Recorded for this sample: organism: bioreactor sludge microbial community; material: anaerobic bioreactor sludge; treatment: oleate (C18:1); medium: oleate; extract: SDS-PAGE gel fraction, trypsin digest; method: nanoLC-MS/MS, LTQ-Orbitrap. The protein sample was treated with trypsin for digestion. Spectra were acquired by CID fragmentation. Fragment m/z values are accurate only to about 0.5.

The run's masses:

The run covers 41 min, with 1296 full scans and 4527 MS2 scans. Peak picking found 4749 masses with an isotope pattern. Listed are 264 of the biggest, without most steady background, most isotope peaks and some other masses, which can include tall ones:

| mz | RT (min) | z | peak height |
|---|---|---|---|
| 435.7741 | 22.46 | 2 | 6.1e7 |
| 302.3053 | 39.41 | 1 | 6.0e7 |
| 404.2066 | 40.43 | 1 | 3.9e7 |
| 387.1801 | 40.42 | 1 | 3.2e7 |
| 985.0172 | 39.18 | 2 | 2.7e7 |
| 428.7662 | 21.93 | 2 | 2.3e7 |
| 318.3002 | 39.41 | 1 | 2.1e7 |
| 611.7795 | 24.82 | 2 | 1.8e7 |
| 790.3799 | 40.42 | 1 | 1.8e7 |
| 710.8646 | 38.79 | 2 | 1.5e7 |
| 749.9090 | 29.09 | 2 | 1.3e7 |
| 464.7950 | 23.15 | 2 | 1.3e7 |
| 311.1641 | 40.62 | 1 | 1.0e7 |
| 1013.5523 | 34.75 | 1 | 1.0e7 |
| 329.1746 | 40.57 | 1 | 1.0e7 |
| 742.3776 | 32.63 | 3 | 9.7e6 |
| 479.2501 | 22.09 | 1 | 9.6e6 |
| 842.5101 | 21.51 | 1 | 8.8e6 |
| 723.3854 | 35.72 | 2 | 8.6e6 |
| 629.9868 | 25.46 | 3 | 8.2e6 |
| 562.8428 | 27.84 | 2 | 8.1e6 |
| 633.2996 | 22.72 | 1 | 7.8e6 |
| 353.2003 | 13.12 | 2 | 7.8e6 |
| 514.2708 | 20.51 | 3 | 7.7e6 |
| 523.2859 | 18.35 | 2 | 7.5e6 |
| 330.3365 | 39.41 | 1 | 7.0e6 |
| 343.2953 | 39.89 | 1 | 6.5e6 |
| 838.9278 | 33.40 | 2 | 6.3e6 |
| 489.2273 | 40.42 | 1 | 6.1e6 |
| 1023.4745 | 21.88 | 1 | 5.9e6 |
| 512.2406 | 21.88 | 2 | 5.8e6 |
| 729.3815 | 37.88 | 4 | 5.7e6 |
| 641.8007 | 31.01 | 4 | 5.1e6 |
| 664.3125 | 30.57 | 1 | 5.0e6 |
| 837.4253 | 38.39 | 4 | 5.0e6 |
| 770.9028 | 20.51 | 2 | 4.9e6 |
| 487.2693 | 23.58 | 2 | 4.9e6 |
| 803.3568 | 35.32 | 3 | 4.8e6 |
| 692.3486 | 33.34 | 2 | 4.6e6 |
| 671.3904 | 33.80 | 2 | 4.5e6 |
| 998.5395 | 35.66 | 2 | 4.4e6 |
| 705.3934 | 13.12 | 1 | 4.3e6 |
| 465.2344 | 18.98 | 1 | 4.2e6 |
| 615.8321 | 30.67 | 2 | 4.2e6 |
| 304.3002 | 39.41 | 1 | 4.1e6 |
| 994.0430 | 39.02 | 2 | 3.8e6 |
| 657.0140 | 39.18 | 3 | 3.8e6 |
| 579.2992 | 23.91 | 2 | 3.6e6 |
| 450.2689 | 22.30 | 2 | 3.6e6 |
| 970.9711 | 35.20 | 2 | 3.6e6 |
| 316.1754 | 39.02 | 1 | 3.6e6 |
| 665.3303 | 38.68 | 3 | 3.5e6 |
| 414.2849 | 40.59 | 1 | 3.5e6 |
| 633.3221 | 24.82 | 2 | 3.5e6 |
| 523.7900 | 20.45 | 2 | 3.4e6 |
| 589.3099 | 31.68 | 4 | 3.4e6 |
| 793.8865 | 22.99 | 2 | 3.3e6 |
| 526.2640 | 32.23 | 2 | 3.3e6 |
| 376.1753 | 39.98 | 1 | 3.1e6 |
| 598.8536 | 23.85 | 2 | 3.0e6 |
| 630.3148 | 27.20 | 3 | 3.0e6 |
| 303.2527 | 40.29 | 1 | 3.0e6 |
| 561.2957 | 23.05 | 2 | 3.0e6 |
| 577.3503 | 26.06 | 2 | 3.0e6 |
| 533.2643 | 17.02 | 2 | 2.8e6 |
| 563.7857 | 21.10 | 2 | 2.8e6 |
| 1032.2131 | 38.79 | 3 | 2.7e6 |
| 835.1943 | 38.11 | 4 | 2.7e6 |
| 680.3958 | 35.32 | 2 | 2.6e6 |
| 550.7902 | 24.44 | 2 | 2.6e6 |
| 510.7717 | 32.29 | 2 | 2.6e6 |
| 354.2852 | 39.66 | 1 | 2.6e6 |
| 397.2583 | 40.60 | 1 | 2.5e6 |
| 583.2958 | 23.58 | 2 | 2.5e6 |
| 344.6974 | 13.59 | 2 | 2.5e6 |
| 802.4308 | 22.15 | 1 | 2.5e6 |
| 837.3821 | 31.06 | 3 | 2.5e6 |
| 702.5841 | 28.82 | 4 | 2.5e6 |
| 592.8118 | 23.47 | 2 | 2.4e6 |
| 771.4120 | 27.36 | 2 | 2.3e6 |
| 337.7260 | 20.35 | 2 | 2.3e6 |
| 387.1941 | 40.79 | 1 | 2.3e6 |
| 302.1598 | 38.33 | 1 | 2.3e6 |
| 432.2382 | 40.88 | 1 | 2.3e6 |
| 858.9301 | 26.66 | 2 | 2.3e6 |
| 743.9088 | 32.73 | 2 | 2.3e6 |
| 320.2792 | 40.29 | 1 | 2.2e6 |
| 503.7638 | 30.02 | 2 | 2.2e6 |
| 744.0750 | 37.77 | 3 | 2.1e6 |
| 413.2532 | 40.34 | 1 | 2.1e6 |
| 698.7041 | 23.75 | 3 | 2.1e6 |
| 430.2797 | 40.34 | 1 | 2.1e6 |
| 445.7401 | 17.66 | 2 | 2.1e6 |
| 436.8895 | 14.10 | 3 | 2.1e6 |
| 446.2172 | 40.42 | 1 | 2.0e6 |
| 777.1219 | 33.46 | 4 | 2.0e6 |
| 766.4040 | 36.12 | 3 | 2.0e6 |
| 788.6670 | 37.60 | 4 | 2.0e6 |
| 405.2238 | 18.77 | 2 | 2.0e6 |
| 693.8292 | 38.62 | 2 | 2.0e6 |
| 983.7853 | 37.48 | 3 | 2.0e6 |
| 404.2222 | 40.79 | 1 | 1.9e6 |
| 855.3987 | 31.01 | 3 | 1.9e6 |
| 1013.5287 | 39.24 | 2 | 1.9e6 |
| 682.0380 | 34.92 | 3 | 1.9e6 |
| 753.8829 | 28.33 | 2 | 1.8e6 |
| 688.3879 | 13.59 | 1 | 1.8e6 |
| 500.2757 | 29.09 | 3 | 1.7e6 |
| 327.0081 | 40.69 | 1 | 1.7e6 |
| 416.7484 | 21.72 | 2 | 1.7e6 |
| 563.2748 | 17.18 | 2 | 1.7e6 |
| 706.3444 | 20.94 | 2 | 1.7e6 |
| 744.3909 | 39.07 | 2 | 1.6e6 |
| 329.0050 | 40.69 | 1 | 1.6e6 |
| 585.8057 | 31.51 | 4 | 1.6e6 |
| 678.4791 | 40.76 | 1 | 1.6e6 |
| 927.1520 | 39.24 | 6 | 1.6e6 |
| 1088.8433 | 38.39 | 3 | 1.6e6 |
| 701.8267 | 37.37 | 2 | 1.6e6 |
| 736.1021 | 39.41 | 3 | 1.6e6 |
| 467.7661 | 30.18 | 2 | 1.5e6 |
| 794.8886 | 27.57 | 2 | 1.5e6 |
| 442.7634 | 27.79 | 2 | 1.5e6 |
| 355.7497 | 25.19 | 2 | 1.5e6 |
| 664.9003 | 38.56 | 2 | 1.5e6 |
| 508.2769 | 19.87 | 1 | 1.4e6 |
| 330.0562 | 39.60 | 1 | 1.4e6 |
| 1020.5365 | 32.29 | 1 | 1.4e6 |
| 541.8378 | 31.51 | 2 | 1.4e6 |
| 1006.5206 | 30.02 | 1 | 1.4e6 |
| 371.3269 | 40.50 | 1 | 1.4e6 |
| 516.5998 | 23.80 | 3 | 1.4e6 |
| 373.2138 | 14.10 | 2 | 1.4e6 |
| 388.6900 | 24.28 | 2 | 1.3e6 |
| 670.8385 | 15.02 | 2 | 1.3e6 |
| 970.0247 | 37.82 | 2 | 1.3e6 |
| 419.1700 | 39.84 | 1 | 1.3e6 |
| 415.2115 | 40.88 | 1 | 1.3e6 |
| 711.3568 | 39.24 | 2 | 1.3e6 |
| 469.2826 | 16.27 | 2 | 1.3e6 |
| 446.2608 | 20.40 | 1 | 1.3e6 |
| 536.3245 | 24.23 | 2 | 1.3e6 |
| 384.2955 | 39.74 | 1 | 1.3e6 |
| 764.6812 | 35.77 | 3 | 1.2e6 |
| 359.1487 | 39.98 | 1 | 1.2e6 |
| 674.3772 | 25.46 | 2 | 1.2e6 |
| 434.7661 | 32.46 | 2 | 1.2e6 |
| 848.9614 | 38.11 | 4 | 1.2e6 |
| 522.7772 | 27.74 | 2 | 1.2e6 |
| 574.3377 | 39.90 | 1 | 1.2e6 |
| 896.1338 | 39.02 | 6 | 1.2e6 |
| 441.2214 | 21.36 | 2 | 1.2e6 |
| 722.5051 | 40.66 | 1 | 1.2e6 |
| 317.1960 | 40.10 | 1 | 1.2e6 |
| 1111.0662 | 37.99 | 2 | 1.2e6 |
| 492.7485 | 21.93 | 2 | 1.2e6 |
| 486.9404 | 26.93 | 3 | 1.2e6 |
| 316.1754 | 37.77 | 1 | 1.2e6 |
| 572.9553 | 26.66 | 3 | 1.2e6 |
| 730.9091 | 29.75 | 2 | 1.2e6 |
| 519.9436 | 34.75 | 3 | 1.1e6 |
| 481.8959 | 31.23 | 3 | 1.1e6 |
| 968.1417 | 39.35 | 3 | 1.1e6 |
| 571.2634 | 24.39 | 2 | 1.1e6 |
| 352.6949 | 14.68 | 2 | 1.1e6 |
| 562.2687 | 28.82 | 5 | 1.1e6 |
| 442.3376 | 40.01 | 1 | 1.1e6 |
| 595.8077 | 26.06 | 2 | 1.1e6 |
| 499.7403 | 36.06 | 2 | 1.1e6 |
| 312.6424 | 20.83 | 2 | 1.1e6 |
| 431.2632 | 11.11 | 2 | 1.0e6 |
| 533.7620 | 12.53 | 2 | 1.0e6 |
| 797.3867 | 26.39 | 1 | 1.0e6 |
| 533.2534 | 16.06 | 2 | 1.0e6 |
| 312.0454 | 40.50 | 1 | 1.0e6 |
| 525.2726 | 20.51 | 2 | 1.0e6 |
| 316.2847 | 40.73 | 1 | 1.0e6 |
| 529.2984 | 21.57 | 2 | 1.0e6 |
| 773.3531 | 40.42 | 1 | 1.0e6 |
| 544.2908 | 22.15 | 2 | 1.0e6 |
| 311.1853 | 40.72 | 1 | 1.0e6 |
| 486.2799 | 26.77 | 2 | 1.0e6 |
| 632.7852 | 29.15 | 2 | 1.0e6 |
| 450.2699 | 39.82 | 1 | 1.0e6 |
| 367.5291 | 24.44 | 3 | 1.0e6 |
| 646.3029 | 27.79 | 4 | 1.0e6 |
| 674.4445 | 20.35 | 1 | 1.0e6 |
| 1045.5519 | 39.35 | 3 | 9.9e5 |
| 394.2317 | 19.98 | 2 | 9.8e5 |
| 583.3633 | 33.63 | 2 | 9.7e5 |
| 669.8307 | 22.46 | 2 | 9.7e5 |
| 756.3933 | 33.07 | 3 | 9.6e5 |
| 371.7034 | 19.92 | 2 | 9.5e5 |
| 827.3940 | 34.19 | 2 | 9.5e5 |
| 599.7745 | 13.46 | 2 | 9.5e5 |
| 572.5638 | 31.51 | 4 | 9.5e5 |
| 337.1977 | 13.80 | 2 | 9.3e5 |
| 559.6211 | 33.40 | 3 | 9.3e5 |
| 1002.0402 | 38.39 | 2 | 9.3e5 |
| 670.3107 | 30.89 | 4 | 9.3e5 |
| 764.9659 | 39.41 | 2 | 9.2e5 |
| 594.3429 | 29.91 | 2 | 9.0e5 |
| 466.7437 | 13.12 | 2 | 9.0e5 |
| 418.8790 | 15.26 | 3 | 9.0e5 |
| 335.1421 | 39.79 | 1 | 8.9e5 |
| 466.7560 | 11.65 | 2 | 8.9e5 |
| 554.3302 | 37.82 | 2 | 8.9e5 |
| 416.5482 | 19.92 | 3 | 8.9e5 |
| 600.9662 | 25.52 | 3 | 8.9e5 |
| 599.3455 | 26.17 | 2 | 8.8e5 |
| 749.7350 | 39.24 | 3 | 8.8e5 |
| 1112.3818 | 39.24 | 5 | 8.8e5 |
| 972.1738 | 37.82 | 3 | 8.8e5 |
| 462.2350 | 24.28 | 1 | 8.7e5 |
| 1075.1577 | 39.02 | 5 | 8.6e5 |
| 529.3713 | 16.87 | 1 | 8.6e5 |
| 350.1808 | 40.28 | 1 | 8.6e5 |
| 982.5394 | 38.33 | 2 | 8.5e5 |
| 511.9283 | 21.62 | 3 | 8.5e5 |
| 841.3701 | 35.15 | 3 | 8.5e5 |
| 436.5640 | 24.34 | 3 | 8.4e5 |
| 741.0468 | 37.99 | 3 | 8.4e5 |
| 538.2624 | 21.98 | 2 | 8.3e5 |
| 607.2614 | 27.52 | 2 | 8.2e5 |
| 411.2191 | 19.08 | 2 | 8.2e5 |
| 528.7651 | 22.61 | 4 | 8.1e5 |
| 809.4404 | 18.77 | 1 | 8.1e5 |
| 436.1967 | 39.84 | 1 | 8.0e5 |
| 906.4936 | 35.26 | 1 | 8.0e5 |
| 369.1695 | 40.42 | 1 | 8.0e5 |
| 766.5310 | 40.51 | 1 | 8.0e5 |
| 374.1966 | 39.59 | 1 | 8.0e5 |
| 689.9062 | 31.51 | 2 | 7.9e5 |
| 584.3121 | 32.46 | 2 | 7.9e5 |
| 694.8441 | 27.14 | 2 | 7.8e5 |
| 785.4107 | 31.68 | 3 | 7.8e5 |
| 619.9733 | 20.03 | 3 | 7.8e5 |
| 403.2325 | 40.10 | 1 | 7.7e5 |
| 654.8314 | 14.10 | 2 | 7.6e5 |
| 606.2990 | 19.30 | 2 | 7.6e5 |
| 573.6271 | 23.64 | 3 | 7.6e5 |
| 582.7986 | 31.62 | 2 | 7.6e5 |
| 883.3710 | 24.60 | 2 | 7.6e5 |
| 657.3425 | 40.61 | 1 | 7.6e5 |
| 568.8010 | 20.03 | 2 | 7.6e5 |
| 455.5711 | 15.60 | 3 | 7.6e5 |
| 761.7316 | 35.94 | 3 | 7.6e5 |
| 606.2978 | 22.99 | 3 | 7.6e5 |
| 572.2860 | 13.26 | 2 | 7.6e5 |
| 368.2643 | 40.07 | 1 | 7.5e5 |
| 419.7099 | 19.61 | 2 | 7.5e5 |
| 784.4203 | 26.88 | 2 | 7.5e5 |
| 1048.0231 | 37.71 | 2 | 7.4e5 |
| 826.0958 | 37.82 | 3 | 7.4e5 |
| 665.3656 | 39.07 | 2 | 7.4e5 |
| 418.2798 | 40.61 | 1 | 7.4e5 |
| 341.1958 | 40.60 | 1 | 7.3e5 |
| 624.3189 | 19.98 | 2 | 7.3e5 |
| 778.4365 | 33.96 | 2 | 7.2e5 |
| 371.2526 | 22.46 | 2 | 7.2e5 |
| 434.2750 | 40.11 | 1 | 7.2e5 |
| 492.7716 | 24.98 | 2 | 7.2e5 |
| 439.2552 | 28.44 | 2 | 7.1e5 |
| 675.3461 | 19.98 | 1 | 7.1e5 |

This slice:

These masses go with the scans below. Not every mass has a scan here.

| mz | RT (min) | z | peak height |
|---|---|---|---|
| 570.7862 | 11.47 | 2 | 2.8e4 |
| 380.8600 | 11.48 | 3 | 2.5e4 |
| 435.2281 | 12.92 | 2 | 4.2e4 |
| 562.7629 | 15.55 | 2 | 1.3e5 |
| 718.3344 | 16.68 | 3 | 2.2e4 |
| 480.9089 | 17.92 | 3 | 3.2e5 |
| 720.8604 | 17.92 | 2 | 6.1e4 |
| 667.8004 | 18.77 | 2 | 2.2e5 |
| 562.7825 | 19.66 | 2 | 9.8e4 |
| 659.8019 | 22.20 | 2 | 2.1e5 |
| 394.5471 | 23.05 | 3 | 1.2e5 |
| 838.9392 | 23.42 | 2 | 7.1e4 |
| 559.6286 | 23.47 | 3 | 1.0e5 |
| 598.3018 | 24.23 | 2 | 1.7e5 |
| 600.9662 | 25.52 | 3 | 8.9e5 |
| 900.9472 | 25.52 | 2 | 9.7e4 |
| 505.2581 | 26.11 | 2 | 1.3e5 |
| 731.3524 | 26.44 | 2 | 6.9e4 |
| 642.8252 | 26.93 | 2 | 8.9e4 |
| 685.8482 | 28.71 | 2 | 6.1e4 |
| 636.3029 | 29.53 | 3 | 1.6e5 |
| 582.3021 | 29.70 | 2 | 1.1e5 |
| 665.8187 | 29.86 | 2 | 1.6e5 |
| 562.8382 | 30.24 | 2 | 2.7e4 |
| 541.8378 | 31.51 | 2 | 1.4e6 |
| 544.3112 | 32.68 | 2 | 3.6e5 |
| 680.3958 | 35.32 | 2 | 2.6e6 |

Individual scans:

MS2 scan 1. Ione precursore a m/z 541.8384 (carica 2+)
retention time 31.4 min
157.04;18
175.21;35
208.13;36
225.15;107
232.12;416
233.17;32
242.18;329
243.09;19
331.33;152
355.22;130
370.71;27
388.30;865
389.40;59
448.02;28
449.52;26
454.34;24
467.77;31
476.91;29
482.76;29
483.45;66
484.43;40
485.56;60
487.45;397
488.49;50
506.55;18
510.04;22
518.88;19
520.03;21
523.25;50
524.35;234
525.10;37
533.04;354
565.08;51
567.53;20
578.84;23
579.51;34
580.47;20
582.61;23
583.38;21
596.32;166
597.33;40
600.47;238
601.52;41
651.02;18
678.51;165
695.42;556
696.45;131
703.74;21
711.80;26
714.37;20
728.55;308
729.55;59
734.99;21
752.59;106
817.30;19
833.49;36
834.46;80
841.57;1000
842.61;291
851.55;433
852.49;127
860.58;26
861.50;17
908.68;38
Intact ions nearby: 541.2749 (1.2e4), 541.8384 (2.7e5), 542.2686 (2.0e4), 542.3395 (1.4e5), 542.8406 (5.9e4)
Proposed peptides:
#1 LQLQLVGVGR, probability 0.99
Assignments: 841.57 y8; 388.30 y4; 695.42 b6; 851.55 b8; 232.12 y2; 487.45 y5; 533.04 parent-H2O 2+; 242.18 b2; 728.55 y7; 842.61 y8 isotope; 600.47 y6; 596.32 b5; 678.51 b6-NH3; 331.33 y3; 696.45 b6 isotope; 355.22 b3; 852.49 b8 isotope; 225.15 b2-NH3; 752.59 b7; 834.46 b8-NH3; 483.45 b4; 729.55 y7 isotope; 389.40 y4 isotope; 488.49 y5 isotope; 601.52 y6 isotope; 597.33 b5 isotope; 908.68 b9; 833.49 b8-H2O; 175.21 y1; 579.51 b5-NH3

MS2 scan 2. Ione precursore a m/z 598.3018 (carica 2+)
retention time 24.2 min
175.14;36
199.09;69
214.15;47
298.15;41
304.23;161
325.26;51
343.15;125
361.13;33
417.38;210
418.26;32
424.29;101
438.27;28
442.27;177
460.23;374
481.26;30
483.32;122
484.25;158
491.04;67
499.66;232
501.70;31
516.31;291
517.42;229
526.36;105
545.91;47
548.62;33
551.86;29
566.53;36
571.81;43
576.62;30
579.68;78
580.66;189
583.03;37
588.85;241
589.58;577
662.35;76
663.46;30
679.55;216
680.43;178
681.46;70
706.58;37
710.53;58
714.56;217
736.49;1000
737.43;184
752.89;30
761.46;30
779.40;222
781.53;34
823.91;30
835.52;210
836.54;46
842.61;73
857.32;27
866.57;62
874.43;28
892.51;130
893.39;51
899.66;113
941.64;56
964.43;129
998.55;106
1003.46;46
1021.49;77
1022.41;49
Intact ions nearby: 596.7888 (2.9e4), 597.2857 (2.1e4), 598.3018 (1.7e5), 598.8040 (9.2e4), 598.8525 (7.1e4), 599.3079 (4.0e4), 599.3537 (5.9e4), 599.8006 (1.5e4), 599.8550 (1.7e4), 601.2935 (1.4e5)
Proposed peptides:
#1 SGSEVGYVLER, probability 0.99
Assignments: 736.49 y6; 589.58 parent-H2O 2+; 460.23 b5; 516.31 y4; 779.40 b8; 679.55 y5; 417.38 y3; 835.52 y7; 737.43 y6 isotope; 442.27 b5-H2O; 304.23 y2; 892.51 b9; 964.43 y8; 343.15 b4-H2O; 526.36 y9 2+; 1021.49 b10; 893.39 b9 isotope; 1022.41 b10 isotope; 214.15 b3-H2O; 1003.46 b10-H2O; 836.54 y7 isotope; 175.14 y1; 361.13 b4; 761.46 b8-H2O; 874.43 b9-H2O

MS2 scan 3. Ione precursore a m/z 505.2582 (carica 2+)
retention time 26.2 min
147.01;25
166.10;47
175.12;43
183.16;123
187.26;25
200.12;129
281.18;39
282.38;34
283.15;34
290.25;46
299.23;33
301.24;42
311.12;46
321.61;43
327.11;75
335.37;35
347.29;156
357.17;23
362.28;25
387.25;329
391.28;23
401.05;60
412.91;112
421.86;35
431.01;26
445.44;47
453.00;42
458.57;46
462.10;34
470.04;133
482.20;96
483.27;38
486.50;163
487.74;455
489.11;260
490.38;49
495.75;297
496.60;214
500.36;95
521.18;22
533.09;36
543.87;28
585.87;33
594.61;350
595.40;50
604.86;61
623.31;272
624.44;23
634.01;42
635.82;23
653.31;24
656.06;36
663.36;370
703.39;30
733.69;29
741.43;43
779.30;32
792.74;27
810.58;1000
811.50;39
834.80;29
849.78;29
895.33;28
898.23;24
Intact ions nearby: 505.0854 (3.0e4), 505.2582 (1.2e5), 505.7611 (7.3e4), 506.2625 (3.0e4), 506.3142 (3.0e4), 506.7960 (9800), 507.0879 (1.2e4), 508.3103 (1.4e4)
Proposed peptides:
#1 AQFYLPDR, probability 0.99
Assignments: 810.58 y6; 663.36 y5; 387.25 y3; 623.31 b5; 347.29 b3; 470.04 y7 2+; 200.12 b2; 183.16 b2-NH3; 500.36 y4; 290.25 y2; 175.12 y1; 811.50 y6 isotope; 703.39 b6-NH3; 624.44 b5 isotope

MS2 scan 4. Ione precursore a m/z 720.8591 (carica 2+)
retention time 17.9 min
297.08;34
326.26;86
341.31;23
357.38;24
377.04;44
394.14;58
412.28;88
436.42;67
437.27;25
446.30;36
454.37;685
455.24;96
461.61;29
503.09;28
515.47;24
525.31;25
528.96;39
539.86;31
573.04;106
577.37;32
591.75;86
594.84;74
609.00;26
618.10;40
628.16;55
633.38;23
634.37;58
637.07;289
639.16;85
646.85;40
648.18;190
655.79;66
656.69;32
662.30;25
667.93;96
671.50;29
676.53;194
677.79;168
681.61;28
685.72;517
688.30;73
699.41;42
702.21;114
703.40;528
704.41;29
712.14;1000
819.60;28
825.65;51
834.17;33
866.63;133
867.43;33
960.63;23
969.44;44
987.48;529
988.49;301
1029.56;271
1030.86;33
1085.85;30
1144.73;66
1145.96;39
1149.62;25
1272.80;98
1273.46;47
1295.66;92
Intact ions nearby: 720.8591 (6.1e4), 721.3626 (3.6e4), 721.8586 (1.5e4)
Proposed peptides:
#1 APGADYSSTHPPLK, probability 0.99
Assignments: 712.14 parent-H2O 2+; 454.37 y4; 987.48 b10; 685.72 y13 2+; 988.49 b10 isotope; 637.07 y12 2+; 1029.56 y9; 676.53 y13-H2O 2+; 648.18 b13 2+; 866.63 y8; 573.04 y10 2+; 1272.80 y12; 455.24 y4 isotope; 412.28 b5; 591.75 y5 or b12 2+; 436.42 y4-H2O; 1144.73 y10; 634.37 a7; 394.14 b5-H2O; 969.44 b10-H2O; 297.08 b4; 867.43 y8 isotope; 662.30 b7; 357.38 y3; 515.47 y9 2+

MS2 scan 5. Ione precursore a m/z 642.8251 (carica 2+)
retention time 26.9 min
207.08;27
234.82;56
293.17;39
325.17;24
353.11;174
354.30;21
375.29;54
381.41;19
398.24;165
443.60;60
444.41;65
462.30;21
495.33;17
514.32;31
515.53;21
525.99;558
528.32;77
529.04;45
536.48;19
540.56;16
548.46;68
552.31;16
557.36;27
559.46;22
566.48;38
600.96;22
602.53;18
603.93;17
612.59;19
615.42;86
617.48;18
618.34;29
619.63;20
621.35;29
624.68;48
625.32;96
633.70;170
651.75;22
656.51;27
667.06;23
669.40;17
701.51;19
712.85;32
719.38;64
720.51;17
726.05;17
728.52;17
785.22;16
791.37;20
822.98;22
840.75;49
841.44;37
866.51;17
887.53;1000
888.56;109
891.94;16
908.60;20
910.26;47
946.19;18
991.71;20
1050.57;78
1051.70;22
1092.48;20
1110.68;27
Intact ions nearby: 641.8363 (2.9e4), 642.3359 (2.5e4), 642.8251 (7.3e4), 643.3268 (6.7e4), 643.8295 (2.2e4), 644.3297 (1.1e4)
Proposed peptides:
#1 YAYPAC[+57.0215]AITVR, probability 0.99
Assignments: 887.53 y8; 525.99 y9 2+; 633.70 parent-H2O 2+; 398.24 b3; 888.56 y8 isotope; 1050.57 y9; 444.41 y8 2+; 719.38 y6; 375.29 y3; 207.08 a2; 1110.68 b10; 559.46 y5; 1051.70 y9 isotope; 1092.48 b10-H2O; 720.51 y6 isotope

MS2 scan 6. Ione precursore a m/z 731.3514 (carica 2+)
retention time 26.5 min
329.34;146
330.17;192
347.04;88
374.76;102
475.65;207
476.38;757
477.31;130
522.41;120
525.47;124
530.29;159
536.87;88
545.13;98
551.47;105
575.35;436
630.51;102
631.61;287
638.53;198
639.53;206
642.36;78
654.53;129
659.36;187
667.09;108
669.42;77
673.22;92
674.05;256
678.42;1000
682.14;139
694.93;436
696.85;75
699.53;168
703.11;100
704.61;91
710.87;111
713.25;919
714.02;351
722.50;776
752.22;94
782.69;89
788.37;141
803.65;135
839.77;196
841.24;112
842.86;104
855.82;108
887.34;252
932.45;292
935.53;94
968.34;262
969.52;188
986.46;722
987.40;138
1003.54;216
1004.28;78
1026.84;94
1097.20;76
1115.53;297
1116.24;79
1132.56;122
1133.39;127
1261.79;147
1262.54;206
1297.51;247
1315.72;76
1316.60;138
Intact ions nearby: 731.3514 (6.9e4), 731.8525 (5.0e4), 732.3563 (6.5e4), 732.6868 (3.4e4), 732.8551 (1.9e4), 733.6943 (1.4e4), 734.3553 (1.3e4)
Proposed peptides:
#1 TVEEAEEVVEEAK, probability 0.99
Assignments: 722.50 parent-H2O 2+; 476.38 y4; 986.46 b9; 575.35 y5; 1115.53 b10; 932.45 y8; 887.34 b8; 1297.51 b12-H2O; 1003.54 y9; 330.17 b3; 659.36 b6; 530.29 b5; 788.37 b7; 987.40 b9 isotope; 477.31 y4 isotope; 1132.56 y10; 642.36 b6-NH3; 1315.72 b12

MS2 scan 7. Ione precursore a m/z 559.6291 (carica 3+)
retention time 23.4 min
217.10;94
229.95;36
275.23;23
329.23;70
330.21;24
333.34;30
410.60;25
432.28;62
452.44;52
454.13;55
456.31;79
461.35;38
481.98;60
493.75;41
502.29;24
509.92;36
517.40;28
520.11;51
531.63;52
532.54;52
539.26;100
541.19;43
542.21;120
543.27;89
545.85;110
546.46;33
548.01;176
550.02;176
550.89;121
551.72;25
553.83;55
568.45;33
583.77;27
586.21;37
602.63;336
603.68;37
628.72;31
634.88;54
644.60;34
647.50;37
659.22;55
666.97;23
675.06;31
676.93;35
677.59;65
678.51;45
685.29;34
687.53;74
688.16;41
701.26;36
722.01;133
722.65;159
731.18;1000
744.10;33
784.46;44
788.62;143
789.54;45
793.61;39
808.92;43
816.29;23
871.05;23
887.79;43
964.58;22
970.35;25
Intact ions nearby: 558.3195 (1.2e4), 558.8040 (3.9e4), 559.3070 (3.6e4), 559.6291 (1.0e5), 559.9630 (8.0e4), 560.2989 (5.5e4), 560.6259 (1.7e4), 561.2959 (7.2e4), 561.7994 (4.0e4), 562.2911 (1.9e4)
Proposed peptides:
#1 TDSGLIIASDKDNSLK, probability 0.99
Assignments: 731.18 y14 2+; 602.63 y11 2+; 788.62 y15 2+; 722.01 y14-H2O 2+; 542.21 b11-H2O 2+; 545.85 y10 2+; 217.10 b2; 329.23 y3-H2O; 461.35 y4

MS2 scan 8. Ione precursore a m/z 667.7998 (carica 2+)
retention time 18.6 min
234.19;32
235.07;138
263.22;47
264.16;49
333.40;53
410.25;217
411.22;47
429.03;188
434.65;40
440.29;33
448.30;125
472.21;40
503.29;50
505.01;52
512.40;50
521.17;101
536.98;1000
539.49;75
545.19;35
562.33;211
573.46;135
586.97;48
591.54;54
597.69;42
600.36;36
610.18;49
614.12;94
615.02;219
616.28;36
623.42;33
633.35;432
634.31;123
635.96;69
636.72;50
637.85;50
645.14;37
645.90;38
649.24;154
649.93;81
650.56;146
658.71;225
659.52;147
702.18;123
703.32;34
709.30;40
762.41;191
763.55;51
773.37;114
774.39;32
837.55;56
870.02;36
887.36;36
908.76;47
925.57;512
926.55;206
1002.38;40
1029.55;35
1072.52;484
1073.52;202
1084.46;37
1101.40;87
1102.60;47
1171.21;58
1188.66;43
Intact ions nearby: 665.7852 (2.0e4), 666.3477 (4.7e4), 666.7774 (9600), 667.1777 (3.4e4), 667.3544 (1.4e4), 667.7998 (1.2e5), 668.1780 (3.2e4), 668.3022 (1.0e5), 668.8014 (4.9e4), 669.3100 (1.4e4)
Proposed peptides:
#1 YVM[+15.9949]YEANDVSK, probability 0.99
Assignments: 536.98 y9 2+; 925.57 y8; 1072.52 y9; 633.35 y6; 658.71 parent-H2O 2+; 410.25 b3; 562.33 y5; 926.55 y8 isotope; 1073.52 y9 isotope; 762.41 y7; 235.07 a2; 573.46 b4; 448.30 y4; 702.18 b5; 634.31 y6 isotope; 773.37 b6; 1101.40 b9; 333.40 y3; 763.55 y7 isotope; 263.22 b2; 411.22 b3 isotope; 1188.66 b10; 1002.38 b8; 1084.46 b9-NH3; 616.28 y6-NH3; 887.36 b7; 703.32 b5 isotope; 234.19 y2; 774.39 b6 isotope

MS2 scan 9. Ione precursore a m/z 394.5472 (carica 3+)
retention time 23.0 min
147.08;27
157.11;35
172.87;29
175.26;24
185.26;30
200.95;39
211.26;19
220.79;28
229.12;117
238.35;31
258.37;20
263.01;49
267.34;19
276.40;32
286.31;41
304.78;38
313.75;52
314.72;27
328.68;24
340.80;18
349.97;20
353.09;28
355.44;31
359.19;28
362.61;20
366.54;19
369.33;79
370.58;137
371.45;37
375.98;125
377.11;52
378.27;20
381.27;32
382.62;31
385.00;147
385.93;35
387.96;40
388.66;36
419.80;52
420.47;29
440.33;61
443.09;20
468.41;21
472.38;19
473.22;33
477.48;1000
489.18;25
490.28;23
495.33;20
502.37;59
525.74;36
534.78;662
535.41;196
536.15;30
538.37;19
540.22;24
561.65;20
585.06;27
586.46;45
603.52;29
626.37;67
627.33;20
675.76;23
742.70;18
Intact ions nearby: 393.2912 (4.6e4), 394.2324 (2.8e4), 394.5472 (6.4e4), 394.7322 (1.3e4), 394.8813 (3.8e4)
Proposed peptides:
#1 IDDVLSVAGHR, probability 0.99
Assignments: 477.48 y9 2+; 534.78 y10 2+; 370.58 y7 2+; 229.12 b2; 369.33 y3; 626.37 y6; 440.33 y4; 175.26 y1; 627.33 y6 isotope

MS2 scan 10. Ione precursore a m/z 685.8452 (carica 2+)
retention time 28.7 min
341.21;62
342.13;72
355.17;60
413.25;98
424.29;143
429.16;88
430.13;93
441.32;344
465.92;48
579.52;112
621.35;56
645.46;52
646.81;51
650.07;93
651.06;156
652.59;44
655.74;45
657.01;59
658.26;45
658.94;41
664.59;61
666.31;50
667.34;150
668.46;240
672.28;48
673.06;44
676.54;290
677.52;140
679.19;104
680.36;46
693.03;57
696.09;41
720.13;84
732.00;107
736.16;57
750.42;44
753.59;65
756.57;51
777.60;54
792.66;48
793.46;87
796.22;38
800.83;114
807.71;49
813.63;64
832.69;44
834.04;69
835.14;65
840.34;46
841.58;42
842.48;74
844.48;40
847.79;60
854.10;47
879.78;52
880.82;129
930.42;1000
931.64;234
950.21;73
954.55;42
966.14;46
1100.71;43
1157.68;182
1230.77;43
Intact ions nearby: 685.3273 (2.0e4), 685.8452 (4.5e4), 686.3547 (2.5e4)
Proposed peptides:
#1 NVGGLPIVDEDSR, probability 0.85
Assignments: 930.42 y8; 441.32 b5; 1157.68 y11; 424.29 b5-NH3; 579.52 y11 2+; 413.25 a5; 720.13 y6; 621.35 y5; 750.42 b8

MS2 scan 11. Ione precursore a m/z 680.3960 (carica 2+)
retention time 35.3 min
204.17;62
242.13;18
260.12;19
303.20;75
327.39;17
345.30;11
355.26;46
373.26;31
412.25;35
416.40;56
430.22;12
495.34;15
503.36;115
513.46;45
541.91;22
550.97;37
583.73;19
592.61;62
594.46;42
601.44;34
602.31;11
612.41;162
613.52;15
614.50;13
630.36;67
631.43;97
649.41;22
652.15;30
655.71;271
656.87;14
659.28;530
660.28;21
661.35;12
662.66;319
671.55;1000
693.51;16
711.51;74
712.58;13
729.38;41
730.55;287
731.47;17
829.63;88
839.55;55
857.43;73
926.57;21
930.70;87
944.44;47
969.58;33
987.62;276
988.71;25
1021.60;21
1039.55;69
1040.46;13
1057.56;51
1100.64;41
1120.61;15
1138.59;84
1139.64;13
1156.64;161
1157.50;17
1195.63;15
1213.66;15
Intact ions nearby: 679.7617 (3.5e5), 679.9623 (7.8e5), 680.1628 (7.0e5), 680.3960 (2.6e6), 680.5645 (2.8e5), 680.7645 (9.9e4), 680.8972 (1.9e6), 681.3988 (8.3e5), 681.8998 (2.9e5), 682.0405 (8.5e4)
Proposed peptides:
#1 TGTIGTVVQSIVGK, probability 0.99
Assignments: 671.55 parent-H2O 2+; 730.55 y7; 987.62 y10; 612.41 b7-H2O; 1156.64 b12; 503.36 y5; 631.43 y6; 829.63 y8; 930.70 y9; 1138.59 b12-H2O; 303.20 y3; 711.51 b8-H2O; 857.43 b9; 1039.55 b11-H2O; 630.36 b7; 204.17 y2; 416.40 y4; 839.55 b9-H2O; 1057.56 b11; 944.44 b10; 355.26 b4-H2O; 513.46 b6-H2O; 729.38 b8; 1100.64 y11; 550.97 y11 2+; 412.25 b5-H2O; 601.44 y12 2+; 969.58 y10-H2O; 373.26 b4; 988.71 y10 isotope; 926.57 b10-H2O; 731.47 y7 isotope; 1157.50 b12 isotope; 613.52 b7-H2O isotope

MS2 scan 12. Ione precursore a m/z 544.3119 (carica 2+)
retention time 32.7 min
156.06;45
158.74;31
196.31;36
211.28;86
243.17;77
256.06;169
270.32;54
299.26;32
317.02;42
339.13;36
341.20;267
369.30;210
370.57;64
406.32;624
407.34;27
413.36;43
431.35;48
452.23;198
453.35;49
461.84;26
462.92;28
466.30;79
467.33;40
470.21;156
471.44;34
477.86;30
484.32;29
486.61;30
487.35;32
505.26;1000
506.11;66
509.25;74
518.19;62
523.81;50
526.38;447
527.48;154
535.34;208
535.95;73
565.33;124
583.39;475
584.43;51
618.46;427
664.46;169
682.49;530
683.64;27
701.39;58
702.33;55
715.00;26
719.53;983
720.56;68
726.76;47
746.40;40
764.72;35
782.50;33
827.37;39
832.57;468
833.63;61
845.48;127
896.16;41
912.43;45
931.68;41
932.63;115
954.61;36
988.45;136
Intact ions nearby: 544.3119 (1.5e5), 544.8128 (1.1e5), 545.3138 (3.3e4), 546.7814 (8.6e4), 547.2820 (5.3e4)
Proposed peptides:
#1 VGVITLVYSH, probability 0.98
Assignments: 505.26 y4; 719.53 y6; 406.32 y3; 682.49 b7; 583.39 b6; 832.57 y7; 618.46 y5; 341.20 a4; 369.30 b4; 535.34 parent-H2O 2+; 452.23 b5-H2O; 256.06 b3; 664.46 b7-H2O; 470.21 b5; 988.45 y9; 845.48 b8; 565.33 b6-H2O; 932.63 b9; 243.17 y2; 720.56 y6 isotope; 506.11 y4 isotope; 833.63 y7 isotope; 701.39 y6-H2O; 584.43 b6 isotope; 453.35 b5-H2O isotope; 156.06 y1; 931.68 y8; 487.35 y4-H2O; 407.34 y3 isotope; 683.64 b7 isotope

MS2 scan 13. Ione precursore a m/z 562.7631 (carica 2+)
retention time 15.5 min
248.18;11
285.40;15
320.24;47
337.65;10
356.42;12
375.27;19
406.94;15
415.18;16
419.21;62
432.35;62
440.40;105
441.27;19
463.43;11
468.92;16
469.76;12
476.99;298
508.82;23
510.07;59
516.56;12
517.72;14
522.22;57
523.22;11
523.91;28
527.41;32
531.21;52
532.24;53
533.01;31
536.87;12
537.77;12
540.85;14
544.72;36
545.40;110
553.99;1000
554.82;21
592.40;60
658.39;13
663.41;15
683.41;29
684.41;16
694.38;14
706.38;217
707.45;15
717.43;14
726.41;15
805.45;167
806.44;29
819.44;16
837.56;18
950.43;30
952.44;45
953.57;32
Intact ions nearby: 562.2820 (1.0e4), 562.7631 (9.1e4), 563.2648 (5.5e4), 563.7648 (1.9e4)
Proposed peptides:
#1 ATM[+15.9949]VNC[+57.0215]GSLR, probability 0.99
Assignments: 553.99 parent-H2O 2+; 476.99 y8 2+; 706.38 y6; 805.45 y7; 432.35 y4; 419.21 b4; 592.40 y5; 320.24 b3; 952.44 y8; 953.57 y8 isotope; 527.41 y9 2+; 950.43 b9; 806.44 y7 isotope; 707.45 y6 isotope

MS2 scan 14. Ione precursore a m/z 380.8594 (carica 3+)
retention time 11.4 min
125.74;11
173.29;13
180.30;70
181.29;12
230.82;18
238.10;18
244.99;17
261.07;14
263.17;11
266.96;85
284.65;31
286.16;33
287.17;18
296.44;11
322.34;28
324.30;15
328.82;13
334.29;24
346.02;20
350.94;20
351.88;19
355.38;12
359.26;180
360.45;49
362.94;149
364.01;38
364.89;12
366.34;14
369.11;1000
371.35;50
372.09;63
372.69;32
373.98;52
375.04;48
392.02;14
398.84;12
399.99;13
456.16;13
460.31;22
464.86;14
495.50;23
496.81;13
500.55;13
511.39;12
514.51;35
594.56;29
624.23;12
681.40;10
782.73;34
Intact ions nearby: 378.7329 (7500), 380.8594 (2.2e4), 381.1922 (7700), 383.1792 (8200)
Proposed peptides:
#1 VIHDESTPSR, probability 0.85
Assignments: 359.26 y3; 180.30 y3 2+; 360.45 y3 isotope; 594.56 b5; 322.34 a3; 460.31 y4

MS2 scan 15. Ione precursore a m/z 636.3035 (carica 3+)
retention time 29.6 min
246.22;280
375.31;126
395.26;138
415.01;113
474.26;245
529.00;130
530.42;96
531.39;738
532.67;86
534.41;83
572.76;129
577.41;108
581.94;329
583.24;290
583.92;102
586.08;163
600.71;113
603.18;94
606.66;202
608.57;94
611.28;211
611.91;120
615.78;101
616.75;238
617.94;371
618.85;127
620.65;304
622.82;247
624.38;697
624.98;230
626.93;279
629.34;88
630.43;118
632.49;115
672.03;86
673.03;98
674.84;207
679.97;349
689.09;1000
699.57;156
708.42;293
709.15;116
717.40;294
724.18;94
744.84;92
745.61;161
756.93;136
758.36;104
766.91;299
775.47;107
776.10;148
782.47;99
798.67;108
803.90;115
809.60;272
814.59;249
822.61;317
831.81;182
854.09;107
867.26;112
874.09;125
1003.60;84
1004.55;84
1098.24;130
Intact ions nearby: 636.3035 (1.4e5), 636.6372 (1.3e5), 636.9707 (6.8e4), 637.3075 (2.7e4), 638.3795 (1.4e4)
Proposed peptides: no confident match

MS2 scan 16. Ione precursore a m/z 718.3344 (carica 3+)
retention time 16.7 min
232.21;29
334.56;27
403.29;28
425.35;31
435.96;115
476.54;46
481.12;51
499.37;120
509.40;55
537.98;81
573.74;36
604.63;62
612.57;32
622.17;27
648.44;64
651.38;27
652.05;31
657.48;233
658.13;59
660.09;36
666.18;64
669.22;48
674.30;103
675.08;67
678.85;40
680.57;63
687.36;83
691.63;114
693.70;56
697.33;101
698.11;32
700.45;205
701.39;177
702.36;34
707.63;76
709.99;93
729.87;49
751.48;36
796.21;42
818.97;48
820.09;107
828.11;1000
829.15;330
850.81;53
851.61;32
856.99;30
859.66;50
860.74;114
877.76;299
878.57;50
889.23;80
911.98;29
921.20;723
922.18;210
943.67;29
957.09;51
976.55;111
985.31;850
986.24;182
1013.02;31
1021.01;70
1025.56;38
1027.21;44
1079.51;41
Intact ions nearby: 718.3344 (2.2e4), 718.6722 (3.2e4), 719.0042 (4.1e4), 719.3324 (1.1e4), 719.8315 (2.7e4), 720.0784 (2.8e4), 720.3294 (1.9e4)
Proposed peptides:
#1 IAGASVPAHAGM[+15.9949]GPGGQGGQGM[+15.9949]GR, probability 0.85
Assignments: 828.11 y18 2+; 985.31 y22 2+; 921.20 y20 2+; 877.76 y19 2+; 499.37 b6; 435.96 y4; 674.30 b16 2+; 537.98 y12 2+; 1079.51 b12; 232.21 y2

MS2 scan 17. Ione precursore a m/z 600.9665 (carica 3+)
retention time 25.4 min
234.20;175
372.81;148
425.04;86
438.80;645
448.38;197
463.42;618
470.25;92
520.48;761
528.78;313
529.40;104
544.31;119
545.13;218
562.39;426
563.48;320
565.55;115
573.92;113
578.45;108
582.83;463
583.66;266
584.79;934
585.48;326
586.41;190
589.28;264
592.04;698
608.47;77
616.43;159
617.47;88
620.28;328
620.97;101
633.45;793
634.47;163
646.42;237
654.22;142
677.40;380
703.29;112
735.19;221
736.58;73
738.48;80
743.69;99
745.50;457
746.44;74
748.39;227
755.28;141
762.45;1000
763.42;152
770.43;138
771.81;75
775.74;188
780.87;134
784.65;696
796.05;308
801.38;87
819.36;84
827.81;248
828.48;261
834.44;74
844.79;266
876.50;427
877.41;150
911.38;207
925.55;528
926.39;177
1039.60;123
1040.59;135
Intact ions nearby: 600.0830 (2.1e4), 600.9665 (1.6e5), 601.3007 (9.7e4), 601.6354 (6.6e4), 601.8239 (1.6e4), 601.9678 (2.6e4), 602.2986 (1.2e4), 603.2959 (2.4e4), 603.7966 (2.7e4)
Relative to scan 8, the neutral mass is about 466.29 Da heavier. The peaks in common include that scan's y2, y4, y5, y6, y7 and y8. Moved by the same mass: scan 8's b3 to 876.50 (b8 here), b4 to 1039.60 (b9 here).
Proposed peptides:
#1 KLPSGYVMYEANDVSK, probability 0.99
Assignments: 762.45 y7; 584.79 b10 2+; 633.45 y6; 520.48 b9 2+; 784.65 b14 2+; 438.80 b8 2+; 463.42 y8 2+; 925.55 y8; 745.50 b7; 876.50 b8; 562.39 y5; 677.40 b12 2+; 620.28 b11 2+; 528.78 y9 2+; 646.42 b6; 735.19 b13 2+; 448.38 y4; 926.39 y8 isotope; 234.20 y2; 634.47 y6 isotope; 763.42 y7 isotope; 877.41 b8 isotope; 1039.60 b9; 544.31 y5-H2O; 578.45 y10 2+; 746.44 b7 isotope

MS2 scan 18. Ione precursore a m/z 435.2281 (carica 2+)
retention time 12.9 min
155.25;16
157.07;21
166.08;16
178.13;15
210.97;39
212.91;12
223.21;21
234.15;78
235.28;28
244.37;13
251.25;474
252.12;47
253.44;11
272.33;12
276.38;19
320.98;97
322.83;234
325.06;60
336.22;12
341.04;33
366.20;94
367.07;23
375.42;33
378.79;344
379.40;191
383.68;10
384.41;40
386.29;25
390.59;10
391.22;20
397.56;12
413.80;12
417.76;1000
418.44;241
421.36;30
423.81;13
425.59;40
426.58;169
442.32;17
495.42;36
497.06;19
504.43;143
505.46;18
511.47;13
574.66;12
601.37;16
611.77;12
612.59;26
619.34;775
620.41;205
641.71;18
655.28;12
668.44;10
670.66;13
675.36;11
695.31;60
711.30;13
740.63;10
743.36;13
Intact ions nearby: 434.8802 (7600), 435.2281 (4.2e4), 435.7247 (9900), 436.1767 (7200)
Proposed peptides:
#1 LHDELSR, probability 0.95
Assignments: 619.34 y5; 251.25 b2; 378.79 y6 2+; 620.41 y5 isotope; 426.58 parent-H2O 2+; 504.43 y4; 366.20 b3; 695.31 b6; 495.42 b4; 375.42 y3; 367.07 b3 isotope; 157.07 y1-H2O; 223.21 a2; 505.46 y4 isotope

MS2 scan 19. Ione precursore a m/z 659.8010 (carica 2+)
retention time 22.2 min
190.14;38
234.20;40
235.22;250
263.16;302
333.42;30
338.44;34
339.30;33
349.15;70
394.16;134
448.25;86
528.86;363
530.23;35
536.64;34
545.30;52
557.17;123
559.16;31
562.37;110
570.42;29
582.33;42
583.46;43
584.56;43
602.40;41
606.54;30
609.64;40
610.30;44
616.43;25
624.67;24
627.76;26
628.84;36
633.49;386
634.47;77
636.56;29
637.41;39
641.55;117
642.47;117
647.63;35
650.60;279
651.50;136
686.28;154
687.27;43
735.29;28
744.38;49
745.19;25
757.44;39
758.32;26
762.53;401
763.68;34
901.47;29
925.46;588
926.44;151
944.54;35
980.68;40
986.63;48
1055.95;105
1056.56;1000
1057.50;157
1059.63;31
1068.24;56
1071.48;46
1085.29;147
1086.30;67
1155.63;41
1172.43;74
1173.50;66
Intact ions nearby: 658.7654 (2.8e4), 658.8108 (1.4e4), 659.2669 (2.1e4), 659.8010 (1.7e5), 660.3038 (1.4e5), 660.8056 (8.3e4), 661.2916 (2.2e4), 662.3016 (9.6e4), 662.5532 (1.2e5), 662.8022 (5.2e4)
Compared with scan 8, the neutral mass is about 16.00 Da lighter. Shared peaks include that scan's b2, y2, y3, y4, y5, y6, y7 and y8. Moved by the same mass: that scan's b3 to 394.16, b4 to 557.17, b5 to 686.28, b6 to 757.44, b9 to 1085.29.
Proposed peptides:
#1 YVMYEANDVSK, probability 0.99
Assignments: 1056.56 y9; 925.46 y8; 762.53 y7; 633.49 y6; 528.86 y9 2+; 263.16 b2; 650.60 parent-H2O 2+; 235.22 a2; 1057.50 y9 isotope; 686.28 b5; 926.44 y8 isotope; 1085.29 b9; 394.16 b3; 557.17 b4; 562.37 y5; 448.25 y4; 634.47 y6 isotope; 1172.43 b10; 1086.30 b9 isotope; 1173.50 b10 isotope; 545.30 y5-NH3; 744.38 y7-H2O; 687.27 b5 isotope; 234.20 y2; 757.44 b6; 763.68 y7 isotope; 333.42 y3; 745.19 y7-H2O isotope

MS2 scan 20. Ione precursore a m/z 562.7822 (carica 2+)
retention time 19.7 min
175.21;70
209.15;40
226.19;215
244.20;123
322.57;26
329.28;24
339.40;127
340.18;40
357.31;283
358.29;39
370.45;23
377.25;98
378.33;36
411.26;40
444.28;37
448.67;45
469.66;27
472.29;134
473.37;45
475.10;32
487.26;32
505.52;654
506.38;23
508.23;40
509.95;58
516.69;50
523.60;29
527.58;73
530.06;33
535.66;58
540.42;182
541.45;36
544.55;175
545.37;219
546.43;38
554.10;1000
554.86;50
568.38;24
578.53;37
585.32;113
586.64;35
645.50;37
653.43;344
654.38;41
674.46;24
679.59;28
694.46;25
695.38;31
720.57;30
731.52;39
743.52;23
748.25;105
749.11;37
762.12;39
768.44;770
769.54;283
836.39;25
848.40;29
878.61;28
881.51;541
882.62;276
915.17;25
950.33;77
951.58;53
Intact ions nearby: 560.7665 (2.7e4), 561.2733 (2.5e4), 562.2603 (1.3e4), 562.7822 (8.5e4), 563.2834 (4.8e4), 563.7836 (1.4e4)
Proposed peptides:
#1 DKIDLYSDR, probability 0.90
#2 DKIDIYSDR, probability 0.10
Assignments for the first candidate: 554.10 parent-H2O 2+; 768.44 y6; 505.52 y8 2+; 881.51 y7; 653.43 y5; 769.54 y6 isotope; 357.31 b3; 882.62 y7 isotope; 226.19 b2-H2O; 540.42 y4; 472.29 b4; 339.40 b3-H2O; 244.20 b2; 585.32 b5; 377.25 y3; 175.21 y1; 473.37 b4 isotope; 654.38 y5 isotope; 731.52 b6-NH3; 358.29 b3 isotope; 444.28 a4; 378.33 y3 isotope; 541.45 y4 isotope; 329.28 a3; 568.38 b5-NH3

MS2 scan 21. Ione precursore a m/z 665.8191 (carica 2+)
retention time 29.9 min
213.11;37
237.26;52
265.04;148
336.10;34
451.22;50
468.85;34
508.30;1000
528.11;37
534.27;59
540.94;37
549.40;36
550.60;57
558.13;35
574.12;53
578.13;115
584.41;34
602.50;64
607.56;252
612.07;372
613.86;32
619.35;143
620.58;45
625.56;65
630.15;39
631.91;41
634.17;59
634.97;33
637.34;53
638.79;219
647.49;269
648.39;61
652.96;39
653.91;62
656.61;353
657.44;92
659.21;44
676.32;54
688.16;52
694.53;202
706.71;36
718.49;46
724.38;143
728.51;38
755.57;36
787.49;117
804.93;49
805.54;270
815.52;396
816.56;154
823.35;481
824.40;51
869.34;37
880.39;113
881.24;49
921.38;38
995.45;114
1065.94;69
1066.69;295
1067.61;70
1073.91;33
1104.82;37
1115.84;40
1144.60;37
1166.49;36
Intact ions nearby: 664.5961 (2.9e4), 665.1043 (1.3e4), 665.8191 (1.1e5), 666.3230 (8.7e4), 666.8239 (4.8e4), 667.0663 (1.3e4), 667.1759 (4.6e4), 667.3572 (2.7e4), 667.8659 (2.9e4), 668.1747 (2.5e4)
Proposed peptides:
#1 TYADWSVPYTK, probability 0.99
Assignments: 508.30 y4; 823.35 b7; 656.61 parent-H2O 2+; 1066.69 y9; 805.54 b7-H2O; 607.56 y5; 694.53 y6; 265.04 b2; 619.35 b5-H2O; 724.38 b6; 995.45 y8; 880.39 y7; 1067.61 y9 isotope; 676.32 y6-H2O; 637.34 b5; 237.26 a2; 824.40 b7 isotope; 451.22 b4; 881.24 y7 isotope; 1166.49 b10-H2O; 336.10 b3

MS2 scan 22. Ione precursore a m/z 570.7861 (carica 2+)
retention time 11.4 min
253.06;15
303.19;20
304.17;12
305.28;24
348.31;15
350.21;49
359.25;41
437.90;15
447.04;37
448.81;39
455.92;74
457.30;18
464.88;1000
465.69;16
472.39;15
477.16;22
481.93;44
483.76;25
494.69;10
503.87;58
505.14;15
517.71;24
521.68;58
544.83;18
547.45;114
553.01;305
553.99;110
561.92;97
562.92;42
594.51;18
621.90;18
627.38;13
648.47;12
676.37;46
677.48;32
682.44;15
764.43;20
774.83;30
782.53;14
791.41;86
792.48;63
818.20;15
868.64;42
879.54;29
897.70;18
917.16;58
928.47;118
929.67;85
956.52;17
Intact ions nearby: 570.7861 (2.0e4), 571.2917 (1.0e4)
Proposed peptides:
#1 VIHDESTPSR, probability 0.99
Assignments: 464.88 y8 2+; 928.47 y8; 547.45 y5; 561.92 parent-H2O 2+; 791.41 y7; 350.21 b3; 676.37 y6; 359.25 y3; 879.54 b8; 764.43 b7-H2O

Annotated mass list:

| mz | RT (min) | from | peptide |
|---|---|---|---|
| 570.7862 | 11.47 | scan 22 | VIHDESTPSR |
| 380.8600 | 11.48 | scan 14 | VIHDESTPSR |
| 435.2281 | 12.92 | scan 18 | LHDELSR |
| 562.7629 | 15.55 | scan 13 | ATM[+15.9949]VNC[+57.0215]GSLR |
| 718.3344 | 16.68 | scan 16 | IAGASVPAHAGM[+15.9949]GPGGQGGQGM[+15.9949]GR |
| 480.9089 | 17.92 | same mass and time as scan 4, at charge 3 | APGADYSSTHPPLK |
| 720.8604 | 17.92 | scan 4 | APGADYSSTHPPLK |
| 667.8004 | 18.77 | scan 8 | YVM[+15.9949]YEANDVSK |
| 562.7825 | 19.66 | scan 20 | DKIDLYSDR |
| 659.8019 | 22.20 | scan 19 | YVMYEANDVSK |
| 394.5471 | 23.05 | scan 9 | IDDVLSVAGHR |
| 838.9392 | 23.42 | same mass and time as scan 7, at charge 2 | TDSGLIIASDKDNSLK |
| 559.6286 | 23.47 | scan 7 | TDSGLIIASDKDNSLK |
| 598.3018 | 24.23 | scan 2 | SGSEVGYVLER |
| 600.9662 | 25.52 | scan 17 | KLPSGYVMYEANDVSK |
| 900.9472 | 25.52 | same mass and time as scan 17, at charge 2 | KLPSGYVMYEANDVSK |
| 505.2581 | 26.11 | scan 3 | AQFYLPDR |
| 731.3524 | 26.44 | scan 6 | TVEEAEEVVEEAK |
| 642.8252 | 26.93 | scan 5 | YAYPAC[+57.0215]AITVR |
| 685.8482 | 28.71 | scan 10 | NVGGLPIVDEDSR |
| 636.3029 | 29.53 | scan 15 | not assigned |
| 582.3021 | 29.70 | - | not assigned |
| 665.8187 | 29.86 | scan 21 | TYADWSVPYTK |
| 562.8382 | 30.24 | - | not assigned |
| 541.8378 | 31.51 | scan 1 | LQLQLVGVGR |
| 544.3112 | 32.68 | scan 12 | VGVITLVYSH |
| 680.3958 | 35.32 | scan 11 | TGTIGTVVQSIVGK |